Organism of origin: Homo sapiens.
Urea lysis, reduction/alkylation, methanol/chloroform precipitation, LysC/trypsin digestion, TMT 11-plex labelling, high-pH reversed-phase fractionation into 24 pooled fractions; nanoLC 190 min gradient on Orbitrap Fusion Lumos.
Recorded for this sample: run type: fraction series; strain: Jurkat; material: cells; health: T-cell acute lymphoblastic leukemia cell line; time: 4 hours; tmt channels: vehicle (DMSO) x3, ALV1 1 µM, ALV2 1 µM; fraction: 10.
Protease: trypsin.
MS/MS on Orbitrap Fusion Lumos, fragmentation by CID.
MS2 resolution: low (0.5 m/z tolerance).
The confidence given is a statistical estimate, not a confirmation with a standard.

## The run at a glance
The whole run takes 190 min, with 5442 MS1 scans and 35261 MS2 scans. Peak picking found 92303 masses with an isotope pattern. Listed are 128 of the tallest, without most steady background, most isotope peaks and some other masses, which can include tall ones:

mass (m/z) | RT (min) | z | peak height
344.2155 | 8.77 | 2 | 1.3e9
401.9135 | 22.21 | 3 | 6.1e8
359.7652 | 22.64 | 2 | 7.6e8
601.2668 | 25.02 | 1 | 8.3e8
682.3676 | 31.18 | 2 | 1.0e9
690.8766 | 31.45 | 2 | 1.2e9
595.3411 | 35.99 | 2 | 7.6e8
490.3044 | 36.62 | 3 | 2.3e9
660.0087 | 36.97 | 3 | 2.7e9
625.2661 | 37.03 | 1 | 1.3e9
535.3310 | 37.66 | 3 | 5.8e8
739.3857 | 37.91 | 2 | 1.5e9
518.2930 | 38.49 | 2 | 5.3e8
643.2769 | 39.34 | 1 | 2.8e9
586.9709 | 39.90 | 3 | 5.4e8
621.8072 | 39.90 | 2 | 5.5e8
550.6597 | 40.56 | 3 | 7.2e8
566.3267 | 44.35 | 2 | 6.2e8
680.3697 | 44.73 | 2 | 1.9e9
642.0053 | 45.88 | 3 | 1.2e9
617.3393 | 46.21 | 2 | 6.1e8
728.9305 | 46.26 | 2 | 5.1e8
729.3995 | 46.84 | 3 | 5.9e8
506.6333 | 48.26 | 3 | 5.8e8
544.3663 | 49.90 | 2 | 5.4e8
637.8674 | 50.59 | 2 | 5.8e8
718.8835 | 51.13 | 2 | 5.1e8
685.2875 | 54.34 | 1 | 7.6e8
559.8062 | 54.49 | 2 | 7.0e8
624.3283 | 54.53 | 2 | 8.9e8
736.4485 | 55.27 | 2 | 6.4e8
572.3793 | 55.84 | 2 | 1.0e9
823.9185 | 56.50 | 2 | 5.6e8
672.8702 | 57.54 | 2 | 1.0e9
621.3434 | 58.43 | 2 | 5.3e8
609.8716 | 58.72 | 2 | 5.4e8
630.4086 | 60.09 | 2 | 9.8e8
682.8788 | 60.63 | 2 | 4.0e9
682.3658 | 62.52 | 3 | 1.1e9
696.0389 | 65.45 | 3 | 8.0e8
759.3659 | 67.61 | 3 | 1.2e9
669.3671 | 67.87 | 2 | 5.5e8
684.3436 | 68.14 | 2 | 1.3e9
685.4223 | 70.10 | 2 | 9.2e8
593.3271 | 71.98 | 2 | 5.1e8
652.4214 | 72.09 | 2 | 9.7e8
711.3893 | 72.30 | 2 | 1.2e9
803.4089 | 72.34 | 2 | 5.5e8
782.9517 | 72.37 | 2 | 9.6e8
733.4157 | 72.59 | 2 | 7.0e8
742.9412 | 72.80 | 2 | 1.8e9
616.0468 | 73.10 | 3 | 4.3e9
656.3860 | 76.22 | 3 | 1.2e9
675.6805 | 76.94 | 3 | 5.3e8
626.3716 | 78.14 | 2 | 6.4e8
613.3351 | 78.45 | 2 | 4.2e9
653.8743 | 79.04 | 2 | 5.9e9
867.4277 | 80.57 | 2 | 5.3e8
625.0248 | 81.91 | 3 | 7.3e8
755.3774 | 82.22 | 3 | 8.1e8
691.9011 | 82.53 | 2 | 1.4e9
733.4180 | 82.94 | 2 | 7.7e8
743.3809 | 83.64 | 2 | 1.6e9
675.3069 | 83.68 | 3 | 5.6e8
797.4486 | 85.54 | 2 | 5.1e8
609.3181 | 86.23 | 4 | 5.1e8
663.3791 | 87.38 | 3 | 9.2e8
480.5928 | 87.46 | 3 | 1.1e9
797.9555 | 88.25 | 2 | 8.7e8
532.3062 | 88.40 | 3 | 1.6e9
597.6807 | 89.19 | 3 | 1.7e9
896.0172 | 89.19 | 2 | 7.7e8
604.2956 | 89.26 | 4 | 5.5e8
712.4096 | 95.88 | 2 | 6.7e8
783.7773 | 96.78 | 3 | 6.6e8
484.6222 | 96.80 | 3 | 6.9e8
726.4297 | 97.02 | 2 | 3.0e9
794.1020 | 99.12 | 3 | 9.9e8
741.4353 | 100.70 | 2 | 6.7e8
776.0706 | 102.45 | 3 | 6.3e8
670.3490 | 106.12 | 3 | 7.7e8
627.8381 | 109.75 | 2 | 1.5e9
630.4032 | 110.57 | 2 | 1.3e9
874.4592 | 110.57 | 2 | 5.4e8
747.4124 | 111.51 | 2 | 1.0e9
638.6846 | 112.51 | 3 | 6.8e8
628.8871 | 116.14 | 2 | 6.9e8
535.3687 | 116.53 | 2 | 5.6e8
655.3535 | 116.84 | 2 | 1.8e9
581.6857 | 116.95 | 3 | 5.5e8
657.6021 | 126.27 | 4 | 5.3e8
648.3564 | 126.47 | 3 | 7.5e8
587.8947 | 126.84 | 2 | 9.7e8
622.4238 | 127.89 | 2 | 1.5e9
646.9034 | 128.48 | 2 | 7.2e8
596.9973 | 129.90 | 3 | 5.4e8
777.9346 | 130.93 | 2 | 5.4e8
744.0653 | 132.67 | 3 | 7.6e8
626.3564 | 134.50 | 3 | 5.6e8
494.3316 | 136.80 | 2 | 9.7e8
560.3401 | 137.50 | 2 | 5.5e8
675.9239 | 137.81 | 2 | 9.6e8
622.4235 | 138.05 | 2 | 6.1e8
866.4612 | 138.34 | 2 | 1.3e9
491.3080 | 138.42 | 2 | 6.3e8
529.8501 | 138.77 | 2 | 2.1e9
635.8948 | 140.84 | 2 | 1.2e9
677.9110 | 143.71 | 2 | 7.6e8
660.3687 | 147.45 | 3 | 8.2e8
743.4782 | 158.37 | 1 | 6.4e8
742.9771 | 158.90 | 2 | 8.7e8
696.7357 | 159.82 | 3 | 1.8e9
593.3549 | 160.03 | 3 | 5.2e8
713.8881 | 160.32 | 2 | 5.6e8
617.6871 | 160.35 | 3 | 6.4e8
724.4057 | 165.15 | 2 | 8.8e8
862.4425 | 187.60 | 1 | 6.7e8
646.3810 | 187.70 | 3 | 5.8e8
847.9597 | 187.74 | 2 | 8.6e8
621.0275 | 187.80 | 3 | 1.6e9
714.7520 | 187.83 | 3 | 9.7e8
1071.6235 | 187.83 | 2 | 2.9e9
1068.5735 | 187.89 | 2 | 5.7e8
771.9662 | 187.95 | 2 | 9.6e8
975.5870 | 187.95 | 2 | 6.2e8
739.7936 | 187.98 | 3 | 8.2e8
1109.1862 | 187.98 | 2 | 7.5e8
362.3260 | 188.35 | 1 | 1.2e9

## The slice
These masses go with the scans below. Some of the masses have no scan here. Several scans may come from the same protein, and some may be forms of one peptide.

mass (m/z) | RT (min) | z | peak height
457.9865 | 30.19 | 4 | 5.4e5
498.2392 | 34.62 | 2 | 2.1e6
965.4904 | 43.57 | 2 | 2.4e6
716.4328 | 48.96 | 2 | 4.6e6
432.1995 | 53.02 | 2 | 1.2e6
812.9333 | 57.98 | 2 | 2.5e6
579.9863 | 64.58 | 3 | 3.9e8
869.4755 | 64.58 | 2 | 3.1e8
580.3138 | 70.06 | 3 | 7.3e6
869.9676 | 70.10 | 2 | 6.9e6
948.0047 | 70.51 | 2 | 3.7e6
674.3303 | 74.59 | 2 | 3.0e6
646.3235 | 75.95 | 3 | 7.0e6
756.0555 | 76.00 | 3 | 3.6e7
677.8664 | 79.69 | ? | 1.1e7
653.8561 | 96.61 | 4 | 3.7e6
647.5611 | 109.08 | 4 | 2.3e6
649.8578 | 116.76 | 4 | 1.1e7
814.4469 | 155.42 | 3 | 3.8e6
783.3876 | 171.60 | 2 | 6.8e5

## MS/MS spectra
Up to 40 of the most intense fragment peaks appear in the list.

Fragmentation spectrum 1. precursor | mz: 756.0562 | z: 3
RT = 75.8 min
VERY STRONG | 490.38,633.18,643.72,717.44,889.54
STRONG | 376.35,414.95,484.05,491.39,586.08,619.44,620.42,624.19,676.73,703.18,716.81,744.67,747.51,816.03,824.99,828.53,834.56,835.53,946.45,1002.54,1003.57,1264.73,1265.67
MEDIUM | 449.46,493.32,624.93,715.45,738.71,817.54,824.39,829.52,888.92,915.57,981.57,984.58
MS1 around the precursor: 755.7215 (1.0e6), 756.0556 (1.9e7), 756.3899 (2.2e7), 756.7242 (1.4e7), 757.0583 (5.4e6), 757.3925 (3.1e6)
Leading candidate: (tmt)-HSGGFLSSPADFSQENK(tmt)
Certainty: secure, 99%
Other possibilities: none
From: Lysine-specific demethylase 3B (KDM3B, Q7LBC6)
Assigned peaks: 643.72 -> b(11)++ | 633.18 -> y(9)++ | 490.38 -> y(2) | 834.56 -> y(5) | 619.44 -> y(3) | 1002.54 -> b(8) | 716.81 -> b(12)++ | 1003.57 -> b(8) 13C | 835.53 -> y(5) 13C | 676.73 -> y(10)++ | 747.51 -> y(4) | 1264.73 -> y(9) | 620.42 -> y(3) 13C | 828.53 -> b(6) | 586.08 -> b(10)++ | 491.39 -> y(2) 13C | 414.95 -> b(6)++ | 376.35 -> y(1) | 915.57 -> b(7) | 888.92 -> b(15)++ | 984.58 -> b(8)-H2O | 824.39 -> b(14)++ | 981.57 -> y(6) | 817.54 -> y(5)-NH3 | 829.52 -> b(6) 13C | 715.45 -> b(5)

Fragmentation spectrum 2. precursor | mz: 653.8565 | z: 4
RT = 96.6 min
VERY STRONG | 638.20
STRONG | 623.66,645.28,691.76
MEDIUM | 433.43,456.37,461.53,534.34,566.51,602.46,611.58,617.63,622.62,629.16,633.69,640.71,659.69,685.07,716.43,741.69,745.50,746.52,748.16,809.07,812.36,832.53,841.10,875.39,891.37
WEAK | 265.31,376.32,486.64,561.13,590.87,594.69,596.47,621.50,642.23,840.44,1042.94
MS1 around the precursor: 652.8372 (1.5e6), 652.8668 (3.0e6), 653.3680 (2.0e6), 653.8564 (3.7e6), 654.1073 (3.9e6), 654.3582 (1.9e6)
Leading candidate: (tmt)-IISSDSTGQLHLLM(ox)VNETRPR
Certainty: secure, 99%
Other possibilities: none
From: Diphthine methyltransferase (DPH7, Q9BTV6)
Assigned peaks: 691.76 -> y(11)++ | 745.50 -> b(5) | 748.16 -> y(12)++ | 622.62 -> y(10)++ | 566.51 -> y(9)++ | 746.52 -> b(5) 13C | 741.69 -> b(12)++ | 832.53 -> b(6) | 456.37 -> b(2) | 840.44 -> y(14)++ | 265.31 -> y(4)++

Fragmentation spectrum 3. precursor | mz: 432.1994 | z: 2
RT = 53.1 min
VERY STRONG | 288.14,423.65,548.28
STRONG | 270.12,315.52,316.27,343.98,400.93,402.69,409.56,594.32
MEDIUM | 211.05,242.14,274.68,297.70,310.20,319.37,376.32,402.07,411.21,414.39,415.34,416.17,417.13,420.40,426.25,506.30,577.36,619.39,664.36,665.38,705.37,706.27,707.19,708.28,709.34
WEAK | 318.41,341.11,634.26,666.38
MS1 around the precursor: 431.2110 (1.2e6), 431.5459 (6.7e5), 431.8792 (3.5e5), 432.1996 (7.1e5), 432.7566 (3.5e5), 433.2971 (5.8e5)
Leading candidate: unknown

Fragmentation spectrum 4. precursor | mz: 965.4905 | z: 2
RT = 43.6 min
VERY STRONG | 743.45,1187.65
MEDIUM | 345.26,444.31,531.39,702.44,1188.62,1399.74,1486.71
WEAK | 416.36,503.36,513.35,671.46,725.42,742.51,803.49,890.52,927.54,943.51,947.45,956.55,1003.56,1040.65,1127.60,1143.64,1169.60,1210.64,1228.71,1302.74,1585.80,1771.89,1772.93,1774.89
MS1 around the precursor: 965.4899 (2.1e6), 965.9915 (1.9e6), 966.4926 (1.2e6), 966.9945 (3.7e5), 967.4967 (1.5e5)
Leading candidate: (tmt)-DVSPDPSLSTPGSAGSAR
Certainty: secure, 99%
Other possibilities: none
From: Trans-acting T-cell-specific transcription factor GATA-3 (GATA3, P23771)
Assigned peaks: 1187.65 -> y(13) | 743.45 -> b(5) | 1399.74 -> y(15) | 531.39 -> b(3) | 1188.62 -> y(13) 13C | 1486.71 -> y(16) | 702.44 -> y(8) | 345.26 -> b(1) | 890.52 -> y(10) | 1585.80 -> y(17) | 1169.60 -> y(13)-H2O | 1228.71 -> b(10) | 1210.64 -> b(10)-H2O | 416.36 -> a(2) | 1040.65 -> b(8) | 803.49 -> y(9) | 1127.60 -> b(9) | 503.36 -> a(3) | 513.35 -> b(3)-H2O | 927.54 -> b(7) | 1302.74 -> y(14) | 725.42 -> b(5)-H2O

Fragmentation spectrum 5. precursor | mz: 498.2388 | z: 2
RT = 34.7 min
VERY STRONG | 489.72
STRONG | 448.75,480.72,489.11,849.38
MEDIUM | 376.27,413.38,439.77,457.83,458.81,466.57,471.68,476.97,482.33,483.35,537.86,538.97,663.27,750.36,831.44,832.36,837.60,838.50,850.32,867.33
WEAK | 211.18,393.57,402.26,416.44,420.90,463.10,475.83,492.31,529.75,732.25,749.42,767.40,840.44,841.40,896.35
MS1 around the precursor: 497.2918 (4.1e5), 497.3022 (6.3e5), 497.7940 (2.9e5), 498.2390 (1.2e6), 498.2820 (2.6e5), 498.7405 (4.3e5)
Leading candidate: unassigned

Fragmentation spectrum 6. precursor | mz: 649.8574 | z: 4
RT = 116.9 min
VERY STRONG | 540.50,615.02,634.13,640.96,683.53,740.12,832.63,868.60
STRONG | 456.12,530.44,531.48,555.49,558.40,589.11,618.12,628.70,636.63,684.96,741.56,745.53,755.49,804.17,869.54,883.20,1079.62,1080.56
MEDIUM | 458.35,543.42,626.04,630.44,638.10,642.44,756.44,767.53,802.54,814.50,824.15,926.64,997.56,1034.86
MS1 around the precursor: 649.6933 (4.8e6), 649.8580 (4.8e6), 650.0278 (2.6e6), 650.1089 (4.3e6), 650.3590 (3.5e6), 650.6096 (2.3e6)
Relative to scan 2, this peptide measures about 16.00 Da lighter. Recurring here: that scan's b(5) and b(12)++. Shifted by that mass, divided by the ion's charge: that scan's y(9)++ to 558.40, y(10)++ to 615.02, y(11)++ to 683.53, y(12)++ to 740.12.
Leading candidate: (tmt)-IISSDSTGQLHLLMVNETRPR
Certainty: secure, 99%
Other possibilities: none
From: Diphthine methyltransferase (DPH7, Q9BTV6)
Assigned peaks: 683.53 -> y(11)++ | 832.63 -> b(6) or y(14)++ | 740.12 -> y(12)++ | 615.02 -> y(10)++ | 618.12 -> y(16)+++ | 558.40 -> y(9)++ | 745.53 -> b(5) | 456.12 -> y(11)+++ or b(2) | 883.20 -> y(15)++ | 684.96 -> b(11)++ | 555.49 -> y(14)+++ | 804.17 -> y(13)++ | 741.56 -> b(12)++ | 814.50 -> b(6)-H2O | 926.64 -> y(16)++ | 1034.86 -> b(17)++ | 630.44 -> b(4) | 543.42 -> b(3)

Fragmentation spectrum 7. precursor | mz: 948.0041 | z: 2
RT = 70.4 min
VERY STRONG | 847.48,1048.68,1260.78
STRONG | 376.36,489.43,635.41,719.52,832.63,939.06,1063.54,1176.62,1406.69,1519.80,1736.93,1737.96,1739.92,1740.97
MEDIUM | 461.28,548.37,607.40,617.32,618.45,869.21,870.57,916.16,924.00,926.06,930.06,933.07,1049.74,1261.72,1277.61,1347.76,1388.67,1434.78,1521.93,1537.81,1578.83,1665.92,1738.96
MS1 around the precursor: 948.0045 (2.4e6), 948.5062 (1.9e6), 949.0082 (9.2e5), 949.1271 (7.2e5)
Leading candidate: (tmt)-SGSSSPDSEITELK(tmt)
Certainty: secure, 99%
Other possibilities: none
From: CTP synthase 1 (CTPS1, P17812)
Assigned peaks: 847.48 -> b(7) | 1048.68 -> y(7) | 1260.78 -> y(9) | 1406.69 -> b(12) | 1063.54 -> b(9) | 719.52 -> y(4) | 939.06 -> prec-H2O++ | 635.41 -> b(5) | 1519.80 -> b(13) | 489.43 -> y(2) | 832.63 -> y(5) | 376.36 -> y(1) | 1176.62 -> b(10) | 1347.76 -> y(10) | 607.40 -> a(5) | 548.37 -> b(4) | 618.45 -> y(3) | 1434.78 -> y(11) | 1578.83 -> y(13) | 1277.61 -> b(11) | 461.28 -> b(3) | 1388.67 -> b(12)-H2O | 1049.74 -> y(7) 13C | 617.32 -> b(5)-H2O | 1521.93 -> y(12) | 1261.72 -> y(9) 13C

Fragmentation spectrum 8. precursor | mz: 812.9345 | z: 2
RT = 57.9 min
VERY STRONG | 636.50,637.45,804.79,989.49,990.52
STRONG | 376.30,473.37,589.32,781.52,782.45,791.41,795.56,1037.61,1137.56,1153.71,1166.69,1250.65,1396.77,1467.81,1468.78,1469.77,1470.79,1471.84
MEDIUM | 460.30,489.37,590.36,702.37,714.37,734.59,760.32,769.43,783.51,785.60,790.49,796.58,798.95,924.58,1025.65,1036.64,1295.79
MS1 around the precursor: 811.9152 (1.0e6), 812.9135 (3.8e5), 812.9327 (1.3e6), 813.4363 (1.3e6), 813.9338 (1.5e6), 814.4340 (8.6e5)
Leading candidate: (tmt)-TEEGNNDFLK(tmt)
Certainty: secure, 99%
Other possibilities: none
From: Son of sevenless homolog 2 (SOS2, Q07890)
Assigned peaks: 804.79 -> prec-NH3++ | 636.50 -> y(3) | 989.49 -> b(7) | 376.30 -> y(1) | 589.32 -> b(3) | 460.30 -> b(2) | 760.32 -> b(5) | 1036.64 -> y(7) | 489.37 -> y(2)

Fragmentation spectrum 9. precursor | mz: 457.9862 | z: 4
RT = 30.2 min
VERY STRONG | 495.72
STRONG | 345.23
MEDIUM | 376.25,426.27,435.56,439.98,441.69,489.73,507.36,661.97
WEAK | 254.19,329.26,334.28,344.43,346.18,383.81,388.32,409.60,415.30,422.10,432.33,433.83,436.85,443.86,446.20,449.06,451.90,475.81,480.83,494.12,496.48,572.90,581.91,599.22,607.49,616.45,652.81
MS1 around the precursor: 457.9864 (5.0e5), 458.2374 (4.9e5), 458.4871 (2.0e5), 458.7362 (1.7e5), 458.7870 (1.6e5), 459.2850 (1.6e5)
Leading candidate: (tmt)-DPHVHYPSC(cam)MK(tmt)
Certainty: probable, 95%
Other possibilities: none
From: Glucocorticoid-induced transcript 1 protein (GLCCI1, Q86VQ1)
Assigned peaks: 495.72 -> y(10)+++ | 345.23 -> b(1) | 661.97 -> b(9)++ | 489.73 -> b(6)++ or y(10)-H2O+++ | 376.25 -> y(1) | 507.36 -> y(2) | 426.27 -> y(5)++ | 581.91 -> b(8)++ | 334.28 -> y(3)++

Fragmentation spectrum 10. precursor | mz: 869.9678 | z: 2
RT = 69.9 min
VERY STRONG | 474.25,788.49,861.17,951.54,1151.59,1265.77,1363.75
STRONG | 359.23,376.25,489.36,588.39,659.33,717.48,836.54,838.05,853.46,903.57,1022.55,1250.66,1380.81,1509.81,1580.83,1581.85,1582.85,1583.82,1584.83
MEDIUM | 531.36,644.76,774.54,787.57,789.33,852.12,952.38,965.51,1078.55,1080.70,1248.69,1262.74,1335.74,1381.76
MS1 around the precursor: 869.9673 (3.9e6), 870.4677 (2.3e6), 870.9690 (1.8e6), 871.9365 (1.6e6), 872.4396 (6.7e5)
Leading candidate: (tmt)-EDGQEYAQ(deam)VIK(tmt)
Certainty: secure, 98%
Other possibilities: none
From: Eukaryotic translation initiation factor 1A, Y-chromosomal (EIF1AY, O14602) (or a close relative)
Assigned peaks: 1265.77 -> y(9) | 474.25 -> b(2) | 951.54 -> y(6) | 788.49 -> y(5) | 1363.75 -> b(10) | 861.17 -> prec-H2O++ | 1151.59 -> b(8) | 1250.66 -> b(9) | 376.25 -> y(1) | 588.39 -> y(3) | 489.36 -> y(2) | 1380.81 -> y(10) | 1022.55 -> b(7) | 717.48 -> y(4) | 659.33 -> b(4) | 359.23 -> b(1) | 1080.70 -> y(7) | 789.33 -> y(5) 13C | 952.38 -> y(6) 13C | 1381.76 -> y(10) 13C | 1335.74 -> a(10) | 1248.69 -> y(9)-NH3 | 531.36 -> b(3)

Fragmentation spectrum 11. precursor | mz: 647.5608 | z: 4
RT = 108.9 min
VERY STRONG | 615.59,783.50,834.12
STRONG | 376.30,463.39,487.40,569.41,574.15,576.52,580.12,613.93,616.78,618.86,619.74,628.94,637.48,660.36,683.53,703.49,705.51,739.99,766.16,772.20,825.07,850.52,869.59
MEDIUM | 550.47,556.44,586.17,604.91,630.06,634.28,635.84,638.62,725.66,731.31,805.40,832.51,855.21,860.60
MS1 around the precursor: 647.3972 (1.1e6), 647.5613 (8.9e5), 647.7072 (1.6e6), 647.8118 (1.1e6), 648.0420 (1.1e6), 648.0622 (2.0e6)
Leading candidate: (tmt)-IMGN(deam)GFAGC(cam)VHFPHTAPC(cam)EVR
Certainty: probable, 90%
Other possibilities: none
From: Mediator of RNA polymerase II transcription subunit 25 (MED25, Q71SY5)
Assigned peaks: 834.12 -> y(14)++ | 703.49 -> b(5) | 869.59 -> y(15)++ | 705.51 -> y(19)+++ | 660.36 -> y(5) | 850.52 -> b(6) | 731.31 -> y(6) | 805.40 -> y(13)++ or b(20)+++ | 725.66 -> y(12)++ | 832.51 -> y(7) or b(6)-H2O

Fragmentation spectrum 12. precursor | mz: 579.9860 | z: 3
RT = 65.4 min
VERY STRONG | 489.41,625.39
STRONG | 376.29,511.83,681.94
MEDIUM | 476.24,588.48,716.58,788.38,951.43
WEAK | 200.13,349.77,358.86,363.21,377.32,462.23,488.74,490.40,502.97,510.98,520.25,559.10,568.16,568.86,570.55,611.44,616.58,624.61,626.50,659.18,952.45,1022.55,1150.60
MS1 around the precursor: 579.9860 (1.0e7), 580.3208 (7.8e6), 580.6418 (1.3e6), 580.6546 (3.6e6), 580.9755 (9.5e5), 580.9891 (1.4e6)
Against scan 10, this peptide measures about 0.98 Da lighter. Shared peaks include scan 10's b(7), y(1), y(2) and y(3).
Leading candidate: (tmt)-EDGQEYAQVIK(tmt)
Certainty: secure, 99%
Other possibilities: none
From: Eukaryotic translation initiation factor 1A, Y-chromosomal (EIF1AY, O14602) (or a close relative)
Assigned peaks: 625.39 -> b(9)++ | 489.41 -> y(2) | 511.83 -> b(7)++ | 681.94 -> b(10)++ | 376.29 -> y(1) | 476.24 -> b(6)++ or y(6)++ | 588.48 -> y(3) | 951.43 -> b(6) | 788.38 -> b(5) | 716.58 -> y(4) | 490.40 -> y(2) 13C | 1022.55 -> b(7) | 1150.60 -> b(8) | 616.58 -> b(9)-H2O++ | 358.86 -> y(4)++ | 377.32 -> y(1) 13C | 952.45 -> b(6) 13C

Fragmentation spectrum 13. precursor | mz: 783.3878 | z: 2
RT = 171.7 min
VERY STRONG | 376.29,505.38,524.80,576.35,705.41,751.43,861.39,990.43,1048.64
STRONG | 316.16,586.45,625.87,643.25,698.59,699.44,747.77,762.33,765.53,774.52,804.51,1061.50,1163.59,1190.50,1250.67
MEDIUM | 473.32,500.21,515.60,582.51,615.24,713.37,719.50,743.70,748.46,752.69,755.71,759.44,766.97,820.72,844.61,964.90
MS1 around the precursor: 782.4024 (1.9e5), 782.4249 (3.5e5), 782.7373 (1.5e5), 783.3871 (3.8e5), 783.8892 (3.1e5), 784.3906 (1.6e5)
Leading candidate: (ac)-M(ox)DAEAEDK(tmt)TLR
Certainty: outside chance, 35%
Other possibilities: none
From: Suppression of tumorigenicity 18 protein (ST18, O60284), if the peptide is right
Assigned peaks: 705.41 -> b(6) | 861.39 -> y(5) | 576.35 -> b(5) | 505.38 -> b(4) | 376.29 -> b(3) | 990.43 -> y(6) | 774.52 -> prec-H2O++ | 1190.50 -> y(8) | 1061.50 -> y(7) | 1250.67 -> a(9) | 844.61 -> y(5)-NH3

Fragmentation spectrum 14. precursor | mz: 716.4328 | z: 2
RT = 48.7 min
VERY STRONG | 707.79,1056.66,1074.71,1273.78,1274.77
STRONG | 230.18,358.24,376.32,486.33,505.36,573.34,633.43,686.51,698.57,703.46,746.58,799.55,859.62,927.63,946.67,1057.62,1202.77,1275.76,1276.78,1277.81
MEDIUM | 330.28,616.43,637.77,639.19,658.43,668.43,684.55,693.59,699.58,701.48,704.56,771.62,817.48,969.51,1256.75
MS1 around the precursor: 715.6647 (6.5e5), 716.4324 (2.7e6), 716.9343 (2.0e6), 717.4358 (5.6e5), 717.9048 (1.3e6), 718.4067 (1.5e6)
Leading candidate: (tmt)-QQSLLQEK(tmt)
Certainty: secure, 99%
Other possibilities: none
From: Glutamate-rich protein 1 (ERICH1, Q86X53)
Assigned peaks: 707.79 -> prec-H2O++ | 1074.71 -> y(7) | 1056.66 -> b(7) | 376.32 -> y(1) | 946.67 -> y(6) | 633.43 -> y(3) | 746.58 -> y(4) | 686.51 -> b(4) | 799.55 -> b(5) | 505.36 -> y(2) | 358.24 -> b(1) | 927.63 -> b(6) | 486.33 -> b(2) | 573.34 -> b(3) | 859.62 -> y(5) | 330.28 -> a(1) | 668.43 -> b(4)-H2O | 658.43 -> a(4) | 616.43 -> y(3)-NH3 | 771.62 -> a(5)

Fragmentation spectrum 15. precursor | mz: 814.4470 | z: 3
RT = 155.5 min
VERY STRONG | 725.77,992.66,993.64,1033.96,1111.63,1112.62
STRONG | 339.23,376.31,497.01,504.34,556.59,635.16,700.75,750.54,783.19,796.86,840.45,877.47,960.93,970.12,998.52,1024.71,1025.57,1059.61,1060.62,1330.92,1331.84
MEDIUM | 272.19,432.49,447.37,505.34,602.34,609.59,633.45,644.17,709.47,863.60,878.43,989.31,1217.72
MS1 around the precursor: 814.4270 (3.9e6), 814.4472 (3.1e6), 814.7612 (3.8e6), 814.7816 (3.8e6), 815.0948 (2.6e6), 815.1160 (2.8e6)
Leading candidate: (tmt)-AAPPALLEPLQPPTDVSQDPR
Certainty: probable, 90%
Other possibilities: none
From: Mediator of RNA polymerase II transcription subunit 25 (MED25, Q71SY5)
Assigned peaks: 992.66 -> b(8) | 1111.63 -> y(10) | 725.77 -> y(13)++ | 1112.62 -> y(10) 13C | 993.64 -> b(8) 13C | 556.59 -> y(10)++ | 1330.92 -> b(11) | 750.54 -> b(6) | 602.34 -> y(5) | 432.49 -> b(7)++ | 272.19 -> y(2) | 863.60 -> b(7)

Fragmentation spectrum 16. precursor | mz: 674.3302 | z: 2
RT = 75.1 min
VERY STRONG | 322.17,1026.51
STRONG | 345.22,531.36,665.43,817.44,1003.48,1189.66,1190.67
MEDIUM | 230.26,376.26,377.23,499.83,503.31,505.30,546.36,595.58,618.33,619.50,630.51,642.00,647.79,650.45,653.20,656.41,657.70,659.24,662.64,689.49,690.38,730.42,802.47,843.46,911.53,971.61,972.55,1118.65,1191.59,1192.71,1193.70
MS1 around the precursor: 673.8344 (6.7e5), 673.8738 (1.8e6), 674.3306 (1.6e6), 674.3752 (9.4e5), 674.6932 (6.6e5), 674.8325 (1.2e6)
Leading candidate: (tmt)-DWPPGEDFR
Certainty: probable, 95%
Other possibilities: none
From: Lysine-specific demethylase 3B (KDM3B, Q7LBC6) (or a close relative)
Assigned peaks: 1026.51 -> b(7) | 322.17 -> y(2) | 665.43 -> prec-H2O++ | 531.36 -> b(2) | 1003.48 -> y(8) | 345.22 -> b(1) | 817.44 -> y(7) | 911.53 -> b(6) | 503.31 -> a(2)

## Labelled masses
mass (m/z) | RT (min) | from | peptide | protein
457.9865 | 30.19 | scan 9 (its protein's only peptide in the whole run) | (tmt)-DPHVHYPSC(cam)MK(tmt) | GLCCI1 (rests on one peptide)
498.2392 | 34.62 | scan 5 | no label | -
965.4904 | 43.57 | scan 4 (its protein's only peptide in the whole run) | (tmt)-DVSPDPSLSTPGSAGSAR | GATA3 (rests on one peptide)
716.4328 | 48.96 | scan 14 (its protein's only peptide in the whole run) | (tmt)-QQSLLQEK(tmt) | ERICH1 (rests on one peptide)
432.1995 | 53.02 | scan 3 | no label | -
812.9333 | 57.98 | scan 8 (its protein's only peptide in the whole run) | (tmt)-TEEGNNDFLK(tmt) | SOS2 (rests on one peptide)
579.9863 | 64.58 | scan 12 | (tmt)-EDGQEYAQVIK(tmt) | EIF1AY (or a close relative)
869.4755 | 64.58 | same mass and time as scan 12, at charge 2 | (tmt)-EDGQEYAQVIK(tmt) | EIF1AY (or a close relative)
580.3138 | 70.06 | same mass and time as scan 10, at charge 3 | (tmt)-EDGQEYAQ(deam)VIK(tmt) | EIF1AY (or a close relative)
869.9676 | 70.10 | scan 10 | (tmt)-EDGQEYAQ(deam)VIK(tmt) | EIF1AY (or a close relative)
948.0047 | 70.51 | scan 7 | (tmt)-SGSSSPDSEITELK(tmt) | CTPS1
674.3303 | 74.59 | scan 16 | (tmt)-DWPPGEDFR | KDM3B (or a close relative)
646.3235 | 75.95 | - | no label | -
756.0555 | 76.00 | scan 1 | (tmt)-HSGGFLSSPADFSQENK(tmt) | KDM3B
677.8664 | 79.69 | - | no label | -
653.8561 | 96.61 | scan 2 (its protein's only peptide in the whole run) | (tmt)-IISSDSTGQLHLLM(ox)VNETRPR | DPH7 (rests on one peptide)
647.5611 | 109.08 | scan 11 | (tmt)-IMGN(deam)GFAGC(cam)VHFPHTAPC(cam)EVR | MED25
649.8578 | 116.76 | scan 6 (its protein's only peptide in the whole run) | (tmt)-IISSDSTGQLHLLMVNETRPR | DPH7 (rests on one peptide)
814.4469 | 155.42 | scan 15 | (tmt)-AAPPALLEPLQPPTDVSQDPR | MED25
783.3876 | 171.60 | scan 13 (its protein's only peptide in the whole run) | (ac)-M(ox)DAEAEDK(tmt)TLR (only a guess) | ST18, if the peptide is right (rests on one peptide)

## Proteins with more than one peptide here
- Scans 1 and 16: 2 peptides of Lysine-specific demethylase 3B (KDM3B, Q7LBC6). These scans cover residues 772-788 and 1487-1495 of its 1761 residues. 1 of the peptides could also come from a close relative.
- Scans 11 and 15: 2 peptides of Mediator of RNA polymerase II transcription subunit 25 (MED25, Q71SY5). These scans cover residues 198-218 and 489-509 of its 747 residues.